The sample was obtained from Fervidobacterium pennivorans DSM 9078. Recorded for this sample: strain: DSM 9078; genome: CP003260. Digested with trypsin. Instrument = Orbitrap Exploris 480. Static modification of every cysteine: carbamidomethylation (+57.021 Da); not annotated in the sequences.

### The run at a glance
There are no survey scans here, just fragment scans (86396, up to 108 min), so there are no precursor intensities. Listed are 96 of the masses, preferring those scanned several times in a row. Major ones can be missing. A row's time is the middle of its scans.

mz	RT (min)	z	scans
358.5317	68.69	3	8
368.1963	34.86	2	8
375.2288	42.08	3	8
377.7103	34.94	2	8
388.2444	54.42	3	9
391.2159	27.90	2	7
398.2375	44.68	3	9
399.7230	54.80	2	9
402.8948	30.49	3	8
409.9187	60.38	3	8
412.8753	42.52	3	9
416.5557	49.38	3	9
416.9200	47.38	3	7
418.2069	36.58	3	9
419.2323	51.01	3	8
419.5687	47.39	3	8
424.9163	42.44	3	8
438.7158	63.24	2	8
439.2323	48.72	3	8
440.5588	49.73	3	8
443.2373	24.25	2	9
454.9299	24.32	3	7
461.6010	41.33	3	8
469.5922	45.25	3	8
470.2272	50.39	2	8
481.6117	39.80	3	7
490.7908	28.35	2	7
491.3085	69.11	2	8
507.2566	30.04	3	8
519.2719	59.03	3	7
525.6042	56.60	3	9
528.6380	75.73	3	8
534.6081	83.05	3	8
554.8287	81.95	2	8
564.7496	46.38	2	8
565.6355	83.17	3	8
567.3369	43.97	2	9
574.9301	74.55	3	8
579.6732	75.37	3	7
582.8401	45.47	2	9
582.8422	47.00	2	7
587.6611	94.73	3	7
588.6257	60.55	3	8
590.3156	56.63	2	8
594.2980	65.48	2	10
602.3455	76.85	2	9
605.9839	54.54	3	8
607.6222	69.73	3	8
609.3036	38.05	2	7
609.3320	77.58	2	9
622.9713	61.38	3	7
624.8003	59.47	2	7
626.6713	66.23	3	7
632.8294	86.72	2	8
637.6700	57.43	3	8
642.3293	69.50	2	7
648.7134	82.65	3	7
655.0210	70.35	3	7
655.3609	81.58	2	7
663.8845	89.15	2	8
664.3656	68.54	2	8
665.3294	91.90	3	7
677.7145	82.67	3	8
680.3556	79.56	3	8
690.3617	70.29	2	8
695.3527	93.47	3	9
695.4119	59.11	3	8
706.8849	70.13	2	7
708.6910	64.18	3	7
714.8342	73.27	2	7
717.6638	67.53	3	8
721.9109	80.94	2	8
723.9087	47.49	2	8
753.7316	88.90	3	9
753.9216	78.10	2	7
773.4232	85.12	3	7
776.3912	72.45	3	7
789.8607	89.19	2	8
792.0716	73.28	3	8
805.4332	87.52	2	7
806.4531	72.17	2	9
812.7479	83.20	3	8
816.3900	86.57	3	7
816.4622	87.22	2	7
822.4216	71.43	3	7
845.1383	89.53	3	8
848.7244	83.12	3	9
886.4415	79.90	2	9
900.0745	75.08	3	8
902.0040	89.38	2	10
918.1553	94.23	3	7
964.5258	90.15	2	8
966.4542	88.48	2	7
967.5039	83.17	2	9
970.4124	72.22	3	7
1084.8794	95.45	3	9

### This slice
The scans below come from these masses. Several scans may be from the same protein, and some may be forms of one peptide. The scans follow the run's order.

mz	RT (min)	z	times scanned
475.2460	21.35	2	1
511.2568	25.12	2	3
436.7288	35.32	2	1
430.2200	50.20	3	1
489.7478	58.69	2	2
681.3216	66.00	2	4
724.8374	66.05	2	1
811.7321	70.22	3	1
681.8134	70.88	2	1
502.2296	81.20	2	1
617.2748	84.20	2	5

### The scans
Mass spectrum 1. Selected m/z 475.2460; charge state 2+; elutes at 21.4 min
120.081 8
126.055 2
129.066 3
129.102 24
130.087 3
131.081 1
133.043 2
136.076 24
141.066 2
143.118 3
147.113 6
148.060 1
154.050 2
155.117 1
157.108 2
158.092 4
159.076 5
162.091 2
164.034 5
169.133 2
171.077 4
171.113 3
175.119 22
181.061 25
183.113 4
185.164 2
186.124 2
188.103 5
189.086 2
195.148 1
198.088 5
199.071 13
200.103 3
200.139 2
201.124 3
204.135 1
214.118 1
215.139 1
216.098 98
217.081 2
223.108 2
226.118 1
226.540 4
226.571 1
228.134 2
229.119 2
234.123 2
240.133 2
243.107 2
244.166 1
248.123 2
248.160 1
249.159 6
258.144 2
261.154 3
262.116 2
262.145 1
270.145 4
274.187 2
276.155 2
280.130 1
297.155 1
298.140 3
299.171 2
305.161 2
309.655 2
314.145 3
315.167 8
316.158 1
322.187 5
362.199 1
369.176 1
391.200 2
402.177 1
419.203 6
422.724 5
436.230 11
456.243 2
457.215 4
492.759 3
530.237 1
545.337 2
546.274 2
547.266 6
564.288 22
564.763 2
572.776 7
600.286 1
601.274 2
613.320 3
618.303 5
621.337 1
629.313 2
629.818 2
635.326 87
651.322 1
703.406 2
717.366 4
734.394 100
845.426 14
Suggested sequence: SQVAQNFR (confidence 0.99)
Protein: Prepilin-type N-terminal cleavage/methylation domain-containing protein (Ferpe_0619, H9UB55)
Peak assignments: 120.081 is immonium F, 143.118 is internal VA-28, 157.108 is y1-18, 158.092 is y1-17, 171.113 is internal VA, 175.119 is y1, 188.103 is a2, 198.088 is b2-18, 199.071 is b2-17, 200.103 is internal AQ, 200.139 is internal QV-28, 216.098 is b2, 228.134 is internal QV, 243.107 is internal QN, 297.155 is b3-18, 298.140 is b3-17, 299.171 is internal QVA, 305.161 is y2-17, 309.655 is y5-17^2, 314.145 is internal AQN, 315.167 is b3, 322.187 is y2, 369.176 is b4-17, 419.203 is y3-17, 436.230 is y3, 546.274 is y4-18, 547.266 is y4-17, 564.288 is y4, 618.303 is y5-17, 635.326 is y5, 717.366 is y6-17, 734.394 is y6, 845.426 is y7-17

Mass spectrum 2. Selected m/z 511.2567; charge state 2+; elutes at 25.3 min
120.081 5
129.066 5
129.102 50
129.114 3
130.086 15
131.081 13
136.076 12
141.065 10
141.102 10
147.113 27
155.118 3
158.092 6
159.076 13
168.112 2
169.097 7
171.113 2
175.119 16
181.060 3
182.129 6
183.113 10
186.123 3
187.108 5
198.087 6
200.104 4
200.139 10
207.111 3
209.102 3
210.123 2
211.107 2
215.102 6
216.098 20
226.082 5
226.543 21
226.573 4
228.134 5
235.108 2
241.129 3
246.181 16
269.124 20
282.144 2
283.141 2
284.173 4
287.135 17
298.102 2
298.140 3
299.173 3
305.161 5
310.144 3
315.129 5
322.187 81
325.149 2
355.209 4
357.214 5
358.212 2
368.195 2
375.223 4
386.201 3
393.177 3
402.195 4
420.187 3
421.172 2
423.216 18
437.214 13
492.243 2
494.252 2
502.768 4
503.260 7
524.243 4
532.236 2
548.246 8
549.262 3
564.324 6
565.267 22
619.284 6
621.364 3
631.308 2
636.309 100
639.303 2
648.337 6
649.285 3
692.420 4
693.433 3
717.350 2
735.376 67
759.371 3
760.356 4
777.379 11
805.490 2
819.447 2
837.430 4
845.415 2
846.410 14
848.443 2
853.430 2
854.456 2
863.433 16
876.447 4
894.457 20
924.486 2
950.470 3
Relative to scan 1, this peptide measures about 72.02 Da heavier. Recurring here: that scan's y1 and y2. Moved by the same mass: scan 1's y4 to 636.309 (y5 here).
Suggested sequence: ASQVAQN[+0.9840]FR (confidence 0.99)
Protein: Prepilin-type N-terminal cleavage/methylation domain-containing protein (Ferpe_0619, H9UB55)
Peak assignments: 120.081 is immonium F, 129.114 is immonium R, 131.081 is a2, 141.065 is b2-18, 158.092 is y1-17, 159.076 is b2, 171.113 is internal VA, 175.119 is y1, 198.087 is internal SQ-18, 200.104 is internal AQ, 200.139 is internal QV-28, 216.098 is internal SQ, 228.134 is internal QV, 269.124 is b3-18, 283.141 is y4^2, 287.135 is b3, 299.173 is internal QVA, 305.161 is y2-17, 310.144 is y5-17^2, 315.129 is internal AQN[+0.9840], 322.187 is y2, 368.195 is y6^2, 386.201 is b4, 420.187 is y3-17, 437.214 is y3, 548.246 is y4-17, 565.267 is y4, 619.284 is y5-17, 636.309 is y5, 735.376 is y6, 846.410 is y7-17, 863.433 is y7, 950.470 is y8

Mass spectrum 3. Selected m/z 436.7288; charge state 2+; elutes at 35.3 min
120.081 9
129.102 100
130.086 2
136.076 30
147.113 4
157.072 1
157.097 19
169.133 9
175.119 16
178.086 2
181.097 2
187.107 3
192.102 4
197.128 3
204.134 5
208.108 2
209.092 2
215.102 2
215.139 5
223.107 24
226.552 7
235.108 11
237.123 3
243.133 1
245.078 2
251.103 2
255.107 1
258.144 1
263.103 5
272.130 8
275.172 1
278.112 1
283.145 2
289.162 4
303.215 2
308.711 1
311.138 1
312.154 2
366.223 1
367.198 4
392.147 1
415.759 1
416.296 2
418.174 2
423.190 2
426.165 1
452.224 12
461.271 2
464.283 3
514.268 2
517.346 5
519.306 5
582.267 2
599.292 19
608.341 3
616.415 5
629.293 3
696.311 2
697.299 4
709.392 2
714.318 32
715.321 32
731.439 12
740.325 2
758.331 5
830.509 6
Suggested sequence: YTFSVQK (confidence 0.85); another sequence or form (confidence 0.15)
Protein: Prepilin-type N-terminal cleavage/methylation domain-containing protein (Ferpe_0619, H9UB55)
Peak assignments: 120.081 is immonium F, 129.102 is y1-18, 130.086 is y1-17, 136.076 is immonium Y, 147.113 is y1, 237.123 is a2, 258.144 is y2-17, 275.172 is y2, 461.271 is y4, 608.341 is y5, 709.392 is y6

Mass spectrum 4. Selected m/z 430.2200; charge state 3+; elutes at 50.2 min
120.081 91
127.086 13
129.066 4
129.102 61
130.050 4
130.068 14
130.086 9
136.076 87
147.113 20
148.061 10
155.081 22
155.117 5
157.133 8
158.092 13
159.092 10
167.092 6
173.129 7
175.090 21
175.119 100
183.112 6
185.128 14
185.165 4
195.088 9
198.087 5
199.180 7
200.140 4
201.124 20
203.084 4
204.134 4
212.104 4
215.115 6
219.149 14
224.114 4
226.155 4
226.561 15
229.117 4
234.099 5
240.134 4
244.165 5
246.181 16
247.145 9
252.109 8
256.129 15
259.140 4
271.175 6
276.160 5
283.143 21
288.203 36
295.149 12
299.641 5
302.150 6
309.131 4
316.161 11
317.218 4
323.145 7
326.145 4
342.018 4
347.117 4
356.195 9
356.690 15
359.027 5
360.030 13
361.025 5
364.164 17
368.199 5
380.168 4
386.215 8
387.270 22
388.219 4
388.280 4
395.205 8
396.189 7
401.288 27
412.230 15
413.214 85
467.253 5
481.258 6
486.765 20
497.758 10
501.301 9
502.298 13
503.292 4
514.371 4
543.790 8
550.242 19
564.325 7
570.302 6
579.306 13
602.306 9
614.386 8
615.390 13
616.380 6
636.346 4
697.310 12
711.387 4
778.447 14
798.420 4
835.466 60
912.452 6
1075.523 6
Suggested sequence: not identified

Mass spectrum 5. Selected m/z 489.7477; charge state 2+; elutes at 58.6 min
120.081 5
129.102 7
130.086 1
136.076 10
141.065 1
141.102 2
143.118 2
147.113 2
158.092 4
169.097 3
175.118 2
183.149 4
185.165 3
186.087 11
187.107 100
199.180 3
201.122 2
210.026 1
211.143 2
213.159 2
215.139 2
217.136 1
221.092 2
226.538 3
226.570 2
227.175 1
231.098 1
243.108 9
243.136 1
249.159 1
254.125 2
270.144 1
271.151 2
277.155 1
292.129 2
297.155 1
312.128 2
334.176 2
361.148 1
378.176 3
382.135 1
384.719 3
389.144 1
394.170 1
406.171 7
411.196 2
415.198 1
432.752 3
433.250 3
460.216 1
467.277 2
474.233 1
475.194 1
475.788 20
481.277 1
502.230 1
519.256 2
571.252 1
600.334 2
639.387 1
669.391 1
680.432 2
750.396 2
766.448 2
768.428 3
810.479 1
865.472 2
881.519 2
Suggested sequence: NAGYLSSVPA (confidence 0.98)
Protein: Prepilin-type N-terminal cleavage/methylation domain-containing protein (Ferpe_0619, H9UB55)
Peak assignments: 136.076 is immonium Y, 158.092 is a2, 169.097 is y2-18, 186.087 is b2, 187.107 is y2, 201.122 is internal LS, 221.092 is internal GY, 243.108 is b3, 249.159 is internal YL-28, 277.155 is internal YL, 292.129 is internal AGY, 334.176 is internal GYL, 378.176 is a4, 389.144 is b4-17, 406.171 is b4, 502.230 is b5-17, 519.256 is b5

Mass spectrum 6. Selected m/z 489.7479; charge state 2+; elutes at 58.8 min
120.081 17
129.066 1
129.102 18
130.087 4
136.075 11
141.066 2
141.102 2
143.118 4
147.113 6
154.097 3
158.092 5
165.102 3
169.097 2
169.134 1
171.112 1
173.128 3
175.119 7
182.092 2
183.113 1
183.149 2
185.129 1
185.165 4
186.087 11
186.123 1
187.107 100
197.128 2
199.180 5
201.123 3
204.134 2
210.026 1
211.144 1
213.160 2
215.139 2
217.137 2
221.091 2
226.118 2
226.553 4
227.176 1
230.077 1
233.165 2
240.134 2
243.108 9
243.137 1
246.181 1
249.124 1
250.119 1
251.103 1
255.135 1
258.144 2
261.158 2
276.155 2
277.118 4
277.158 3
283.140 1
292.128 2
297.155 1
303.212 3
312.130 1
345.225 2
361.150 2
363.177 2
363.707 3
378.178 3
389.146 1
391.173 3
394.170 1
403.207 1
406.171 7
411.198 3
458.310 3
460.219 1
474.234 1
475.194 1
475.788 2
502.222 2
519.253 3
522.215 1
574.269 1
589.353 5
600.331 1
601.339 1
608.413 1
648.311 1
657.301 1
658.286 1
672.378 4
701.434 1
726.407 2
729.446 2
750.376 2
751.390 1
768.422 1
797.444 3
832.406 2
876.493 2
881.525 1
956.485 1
Same precursor as scan 5 and at about the same time. Shared peaks include that scan's b2, b3, b4, b5 and y2.
Suggested sequence: NAGYLSSVPA (confidence 0.95)
Protein: Prepilin-type N-terminal cleavage/methylation domain-containing protein (Ferpe_0619, H9UB55)
Peak assignments: 129.066 is internal AG, 136.075 is immonium Y, 158.092 is a2, 169.097 is y2-18, 169.134 is internal VP-28, 173.128 is internal LS-28, 183.113 is internal LS-18, 186.087 is b2, 187.107 is y2, 197.128 is internal VP, 201.123 is internal LS, 221.091 is internal GY, 243.108 is b3, 292.128 is internal AGY, 378.178 is a4, 389.146 is b4-17, 406.171 is b4, 519.253 is b5

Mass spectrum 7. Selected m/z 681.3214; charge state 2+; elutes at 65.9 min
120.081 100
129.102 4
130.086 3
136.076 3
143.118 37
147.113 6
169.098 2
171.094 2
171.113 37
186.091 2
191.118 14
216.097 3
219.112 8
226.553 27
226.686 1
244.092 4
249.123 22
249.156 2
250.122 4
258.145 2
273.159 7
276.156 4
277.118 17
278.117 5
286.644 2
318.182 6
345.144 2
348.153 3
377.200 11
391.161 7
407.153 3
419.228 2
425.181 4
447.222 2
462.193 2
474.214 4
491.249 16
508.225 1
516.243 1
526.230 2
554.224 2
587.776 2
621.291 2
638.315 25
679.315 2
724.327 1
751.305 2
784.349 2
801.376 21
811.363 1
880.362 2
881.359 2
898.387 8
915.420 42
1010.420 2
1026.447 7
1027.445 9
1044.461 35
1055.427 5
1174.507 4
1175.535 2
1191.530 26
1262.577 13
Suggested sequence: VAFENYFNTEK (confidence 0.99)
Protein: Prepilin-type N-terminal cleavage/methylation domain-containing protein (Ferpe_0619, H9UB55)
Peak assignments: 120.081 is immonium F, 129.102 is y1-18, 130.086 is y1-17, 136.076 is immonium Y, 143.118 is a2, 147.113 is y1, 171.113 is b2, 191.118 is internal AF-28, 216.097 is internal NT, 219.112 is internal AF, 244.092 is internal EN, 249.123 is internal FE-28, 258.145 is y2-18, 276.156 is y2, 277.118 is internal FE, 318.182 is b3, 348.153 is internal AFE, 377.200 is y3, 391.161 is internal FEN, 407.153 is internal ENY, 419.228 is a4, 425.181 is internal NYF, 447.222 is b4, 474.214 is y4-17, 491.249 is y4, 526.230 is internal YFNT, 554.224 is internal FENY, 621.291 is y5-17, 638.315 is y5, 724.327 is b6, 784.349 is y6-17, 801.376 is y6, 898.387 is y7-17, 915.420 is y7, 1026.447 is y8-18, 1027.445 is y8-17, 1044.461 is y8, 1174.507 is y9-17, 1191.530 is y9, 1262.577 is y10

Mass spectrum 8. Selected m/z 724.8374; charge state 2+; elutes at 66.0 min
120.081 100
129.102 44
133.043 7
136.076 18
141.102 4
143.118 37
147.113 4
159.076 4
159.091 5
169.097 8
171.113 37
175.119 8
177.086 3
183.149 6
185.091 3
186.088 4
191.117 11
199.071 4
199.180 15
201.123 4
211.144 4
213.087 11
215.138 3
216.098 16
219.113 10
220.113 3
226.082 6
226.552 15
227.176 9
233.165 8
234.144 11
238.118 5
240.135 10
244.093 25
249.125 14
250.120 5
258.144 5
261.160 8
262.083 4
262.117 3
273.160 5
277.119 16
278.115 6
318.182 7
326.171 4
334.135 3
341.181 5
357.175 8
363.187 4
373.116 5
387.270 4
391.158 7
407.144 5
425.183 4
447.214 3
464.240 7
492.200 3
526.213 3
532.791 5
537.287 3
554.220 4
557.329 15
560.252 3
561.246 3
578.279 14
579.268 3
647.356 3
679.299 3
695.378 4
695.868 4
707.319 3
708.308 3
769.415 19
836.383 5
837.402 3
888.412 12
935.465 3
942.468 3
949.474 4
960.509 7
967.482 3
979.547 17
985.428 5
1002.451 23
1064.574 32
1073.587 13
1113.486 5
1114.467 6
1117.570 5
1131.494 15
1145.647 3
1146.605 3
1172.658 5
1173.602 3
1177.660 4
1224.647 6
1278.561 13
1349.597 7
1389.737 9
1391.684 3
Against scan 7, this peptide measures about 87.03 Da heavier. The peaks in common include scan 7's b2 and b3. Shifted by that mass: scan 7's y1 to 234.144 (y2 here), y2 to 363.187 (y3 here), y3 to 464.240 (y4 here), y4 to 578.279 (y5 here), y6 to 888.412 (y7 here).
Suggested sequence: VAFENYFNTEKS (confidence 0.99)
Protein: Prepilin-type N-terminal cleavage/methylation domain-containing protein (Ferpe_0619, H9UB55)
Peak assignments: 120.081 is immonium F, 136.076 is immonium Y, 143.118 is a2, 171.113 is b2, 234.144 is y2, 318.182 is b3, 363.187 is y3, 391.158 is internal FEN, 425.183 is internal NYF, 464.240 is y4, 554.220 is internal FENY, 561.246 is y5-17, 578.279 is y5, 888.412 is y7, 1002.451 is y8, 1113.486 is y9-18, 1114.467 is y9-17, 1131.494 is y9, 1278.561 is y10, 1349.597 is y11

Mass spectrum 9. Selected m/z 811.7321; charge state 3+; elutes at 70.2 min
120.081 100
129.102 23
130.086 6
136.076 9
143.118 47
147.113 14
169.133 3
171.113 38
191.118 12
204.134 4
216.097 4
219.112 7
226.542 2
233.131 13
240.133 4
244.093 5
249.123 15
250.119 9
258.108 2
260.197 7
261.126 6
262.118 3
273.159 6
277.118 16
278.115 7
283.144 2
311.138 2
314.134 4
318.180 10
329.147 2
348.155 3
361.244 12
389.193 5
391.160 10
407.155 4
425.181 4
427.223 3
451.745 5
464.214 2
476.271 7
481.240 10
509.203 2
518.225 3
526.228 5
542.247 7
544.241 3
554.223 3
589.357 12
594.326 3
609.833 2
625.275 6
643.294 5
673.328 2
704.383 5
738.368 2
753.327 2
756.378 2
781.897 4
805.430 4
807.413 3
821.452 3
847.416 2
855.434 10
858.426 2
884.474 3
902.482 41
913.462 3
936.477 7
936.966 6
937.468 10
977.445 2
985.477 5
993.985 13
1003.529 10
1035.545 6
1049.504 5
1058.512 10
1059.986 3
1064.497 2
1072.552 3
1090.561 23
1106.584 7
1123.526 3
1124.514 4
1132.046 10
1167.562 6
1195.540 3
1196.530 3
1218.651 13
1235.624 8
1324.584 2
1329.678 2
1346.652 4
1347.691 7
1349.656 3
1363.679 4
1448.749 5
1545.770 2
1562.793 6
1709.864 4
Compared with scan 8, this peptide measures about 984.51 Da heavier. Recurring here: scan 8's b2 and b3. Moved by the same mass: that scan's y2 to 1218.651 (y11 here), y3 to 1347.691 (y12 here), y4 to 1448.749 (y13 here), y5 to 1562.793 (y14 here).
Suggested sequence: VAFENYFNTEKSTPTDLDTLK (confidence 0.99)
Protein: Prepilin-type N-terminal cleavage/methylation domain-containing protein (Ferpe_0619, H9UB55)
Peak assignments: 120.081 is immonium F, 129.102 is y1-18, 130.086 is y1-17, 136.076 is immonium Y, 143.118 is a2, 147.113 is y1, 171.113 is b2, 191.118 is internal AF-28, 216.097 is internal NT, 219.112 is internal AF, 244.093 is internal EN, 249.123 is internal FE-28, 250.119 is internal NY-28, 260.197 is y2, 262.118 is internal FN, 277.118 is internal FE, 278.115 is internal NY, 283.144 is internal YF-28, 311.138 is internal YF, 314.134 is internal PTD, 318.180 is b3, 348.155 is internal AFE, 361.244 is y3, 391.160 is internal FEN, 407.155 is internal ENY, 425.181 is internal NYF, 451.745 is y8^2, 476.271 is y4, 526.228 is internal YFNT, 542.247 is internal PTDLD, 544.241 is b5-17, 554.223 is internal FENY, 589.357 is y5, 609.833 is y11^2, 643.294 is internal PTDLDT, 704.383 is y6, 781.897 is y14^2, 805.430 is y7, 855.434 is y15^2, 884.474 is y8-18, 902.482 is y8, 936.966 is y16^2, 937.468 is y16^2 13C, 985.477 is y17-17^2, 993.985 is y17^2, 1003.529 is y9, 1049.504 is y18-18^2, 1058.512 is y18^2, 1072.552 is y10-18, 1090.561 is y10, 1123.526 is y19-17^2, 1132.046 is y19^2, 1167.562 is y20^2, 1218.651 is y11, 1329.678 is y12-18, 1347.691 is y12, 1448.749 is y13, 1545.770 is y14-17, 1562.793 is y14, 1709.864 is y15
Another precursor seems to contribute: M[+15.9949]LQEAVDNLIYNGK, 2+, precursor 812.41. Ions: 204.134 is y2, 261.126 is b2, 481.240 is y4, 518.225 is b4, 594.326 is y5, 821.452 is y7, 936.477 is y8, 1035.545 is y9, 1106.584 is y10, 1235.624 is y11, 1363.679 is y12

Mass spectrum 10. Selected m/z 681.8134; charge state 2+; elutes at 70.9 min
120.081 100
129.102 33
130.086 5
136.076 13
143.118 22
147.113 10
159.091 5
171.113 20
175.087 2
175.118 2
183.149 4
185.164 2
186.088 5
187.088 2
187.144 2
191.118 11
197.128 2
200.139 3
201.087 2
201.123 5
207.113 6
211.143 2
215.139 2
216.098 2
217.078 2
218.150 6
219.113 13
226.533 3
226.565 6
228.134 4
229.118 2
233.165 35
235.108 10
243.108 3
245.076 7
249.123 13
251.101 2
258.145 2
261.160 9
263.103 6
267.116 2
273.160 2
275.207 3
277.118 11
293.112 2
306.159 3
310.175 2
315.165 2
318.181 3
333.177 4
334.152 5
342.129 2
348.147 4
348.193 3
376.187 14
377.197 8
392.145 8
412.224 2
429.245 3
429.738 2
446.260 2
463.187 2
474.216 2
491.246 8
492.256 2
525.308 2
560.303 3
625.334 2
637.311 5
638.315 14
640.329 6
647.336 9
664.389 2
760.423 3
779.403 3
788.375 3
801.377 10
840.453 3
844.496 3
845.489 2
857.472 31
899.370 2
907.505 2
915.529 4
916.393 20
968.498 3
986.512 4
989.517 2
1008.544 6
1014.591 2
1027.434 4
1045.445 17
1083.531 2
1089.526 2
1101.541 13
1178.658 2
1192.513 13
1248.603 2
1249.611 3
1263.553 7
Relative to scan 7, this peptide measures about 0.98 Da heavier. The peaks in common include scan 7's b2, b3, y1, y4, y5 and y6. Shifted by that mass: that scan's y8 to 1045.445, y9 to 1192.513, y10 to 1263.553.
Suggested sequence: VAFEN[+0.9840]YFNTEK (confidence 0.99)
Protein: Prepilin-type N-terminal cleavage/methylation domain-containing protein (Ferpe_0619, H9UB55)
Peak assignments: 120.081 is immonium F, 129.102 is y1-18, 130.086 is y1-17, 136.076 is immonium Y, 143.118 is a2, 147.113 is y1, 171.113 is b2, 191.118 is internal AF-28, 216.098 is internal NT, 219.113 is internal AF, 245.076 is internal EN[+0.9840], 249.123 is internal FE-28, 258.145 is y2-18, 277.118 is internal FE, 318.181 is b3, 392.145 is internal FEN[+0.9840], 474.216 is y4-17, 491.246 is y4, 638.315 is y5, 801.377 is y6, 899.370 is y7-17, 1027.434 is y8-18, 1045.445 is y8, 1192.513 is y9, 1263.553 is y10

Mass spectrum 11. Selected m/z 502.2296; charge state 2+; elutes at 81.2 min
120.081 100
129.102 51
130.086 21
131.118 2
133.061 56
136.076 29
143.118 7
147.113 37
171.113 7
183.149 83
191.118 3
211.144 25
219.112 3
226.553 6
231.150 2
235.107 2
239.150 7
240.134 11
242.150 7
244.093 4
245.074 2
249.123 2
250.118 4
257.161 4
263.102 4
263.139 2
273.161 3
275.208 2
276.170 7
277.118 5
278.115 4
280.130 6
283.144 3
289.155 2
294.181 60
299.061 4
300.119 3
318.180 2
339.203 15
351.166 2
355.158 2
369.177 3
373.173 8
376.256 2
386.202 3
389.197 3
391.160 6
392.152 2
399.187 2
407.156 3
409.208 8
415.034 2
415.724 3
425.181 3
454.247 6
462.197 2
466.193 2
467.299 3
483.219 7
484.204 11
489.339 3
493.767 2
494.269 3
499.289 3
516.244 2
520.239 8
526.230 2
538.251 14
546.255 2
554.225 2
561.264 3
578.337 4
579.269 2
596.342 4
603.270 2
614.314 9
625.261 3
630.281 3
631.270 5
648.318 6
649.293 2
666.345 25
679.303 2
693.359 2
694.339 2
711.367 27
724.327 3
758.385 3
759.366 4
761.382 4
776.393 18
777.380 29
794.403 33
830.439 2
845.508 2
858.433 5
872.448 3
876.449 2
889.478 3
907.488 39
Suggested sequence: VAFENYFN (confidence 0.40); another sequence or form (confidence 0.60)
Protein: Prepilin-type N-terminal cleavage/methylation domain-containing protein (Ferpe_0619, H9UB55), if the peptide is right
Peak assignments: 120.081 is immonium F, 133.061 is y1, 136.076 is immonium Y, 143.118 is a2, 171.113 is b2, 263.102 is y2-17, 280.130 is y2, 318.180 is b3, 391.160 is internal FEN, 407.156 is internal ENY, 425.181 is y3-18, 462.197 is internal AFEN, 554.225 is internal FENY, 561.264 is b5, 724.327 is b6

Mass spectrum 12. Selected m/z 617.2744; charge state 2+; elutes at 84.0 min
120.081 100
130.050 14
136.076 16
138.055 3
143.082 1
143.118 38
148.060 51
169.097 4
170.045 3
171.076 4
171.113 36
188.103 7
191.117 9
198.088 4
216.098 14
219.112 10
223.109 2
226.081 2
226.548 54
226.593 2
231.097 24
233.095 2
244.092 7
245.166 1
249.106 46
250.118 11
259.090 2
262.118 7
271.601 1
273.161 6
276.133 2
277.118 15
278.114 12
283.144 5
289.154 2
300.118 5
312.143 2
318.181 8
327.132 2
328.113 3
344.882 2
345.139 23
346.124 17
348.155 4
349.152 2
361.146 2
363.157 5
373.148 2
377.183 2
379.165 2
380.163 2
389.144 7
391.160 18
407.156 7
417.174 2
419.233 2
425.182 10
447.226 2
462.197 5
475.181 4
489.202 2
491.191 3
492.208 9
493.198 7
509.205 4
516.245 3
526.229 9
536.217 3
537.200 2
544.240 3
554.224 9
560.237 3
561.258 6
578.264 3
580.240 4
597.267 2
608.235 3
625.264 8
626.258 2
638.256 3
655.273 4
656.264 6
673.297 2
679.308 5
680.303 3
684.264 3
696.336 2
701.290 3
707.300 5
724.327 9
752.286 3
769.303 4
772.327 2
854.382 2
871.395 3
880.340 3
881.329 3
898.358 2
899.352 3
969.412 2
Relative to scan 7, this peptide measures about 128.09 Da lighter. The peaks in common include scan 7's b2, b3, b4 and b6. Moved by the same mass: that scan's y2 to 148.060 (y1 here), y3 to 249.106 (y2 here), y4 to 363.157 (y3 here).
Suggested sequence: VAFENYFNTE (confidence 0.99)
Protein: Prepilin-type N-terminal cleavage/methylation domain-containing protein (Ferpe_0619, H9UB55)
Peak assignments: 120.081 is immonium F, 130.050 is y1-18, 136.076 is immonium Y, 143.118 is a2, 148.060 is y1, 171.113 is b2, 188.103 is internal NT-28, 191.117 is internal AF-28, 198.088 is internal NT-18, 216.098 is internal NT, 219.112 is internal AF, 226.081 is internal EN-18, 231.097 is y2-18, 244.092 is internal EN, 249.106 is y2, 250.118 is internal NY-28, 262.118 is internal FN, 277.118 is internal FE, 278.114 is internal NY, 318.181 is b3, 345.139 is y3-18, 346.124 is y3-17, 348.155 is internal AFE, 363.157 is y3, 373.148 is internal FEN-18, 389.144 is internal ENY-18, 391.160 is internal FEN, 407.156 is internal ENY, 425.182 is internal NYF, 447.226 is b4, 462.197 is internal AFEN, 492.208 is y4-18, 493.198 is y4-17, 526.229 is internal YFNT, 544.240 is b5-17, 554.224 is internal FENY, 561.258 is b5, 655.273 is y5-18, 656.264 is y5-17, 696.336 is a6, 707.300 is b6-17, 724.327 is b6, 769.303 is y6-18, 854.382 is b7-17, 871.395 is b7, 898.358 is y7-18, 899.352 is y7-17

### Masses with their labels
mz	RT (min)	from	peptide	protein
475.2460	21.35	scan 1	SQVAQNFR	Prepilin-type N-terminal cleavage/methylation domain-containing protein (H9UB55)
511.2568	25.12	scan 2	ASQVAQN[+0.9840]FR	Prepilin-type N-terminal cleavage/methylation domain-containing protein (H9UB55)
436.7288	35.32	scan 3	YTFSVQK	Prepilin-type N-terminal cleavage/methylation domain-containing protein (H9UB55)
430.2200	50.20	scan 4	unlabelled	-
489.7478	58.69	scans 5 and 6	NAGYLSSVPA	Prepilin-type N-terminal cleavage/methylation domain-containing protein (H9UB55)
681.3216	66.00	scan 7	VAFENYFNTEK	Prepilin-type N-terminal cleavage/methylation domain-containing protein (H9UB55)
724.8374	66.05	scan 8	VAFENYFNTEKS	Prepilin-type N-terminal cleavage/methylation domain-containing protein (H9UB55)
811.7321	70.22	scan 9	VAFENYFNTEKSTPTDLDTLK	Prepilin-type N-terminal cleavage/methylation domain-containing protein (H9UB55)
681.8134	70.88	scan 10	VAFEN[+0.9840]YFNTEK	Prepilin-type N-terminal cleavage/methylation domain-containing protein (H9UB55)
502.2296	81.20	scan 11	VAFENYFN (only a guess)	Prepilin-type N-terminal cleavage/methylation domain-containing protein (H9UB55), if the peptide is right
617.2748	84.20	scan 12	VAFENYFNTE	Prepilin-type N-terminal cleavage/methylation domain-containing protein (H9UB55)

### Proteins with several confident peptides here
- Scans 1, 2, 3, 5, 6, 7, 8, 9, 10 and 12: 8 peptides of Prepilin-type N-terminal cleavage/methylation domain-containing protein (Ferpe_0619, H9UB55). These scans cover residues 37-45, 49-79 and 126-132 of its 134 residues. Scan 11 may belong here too.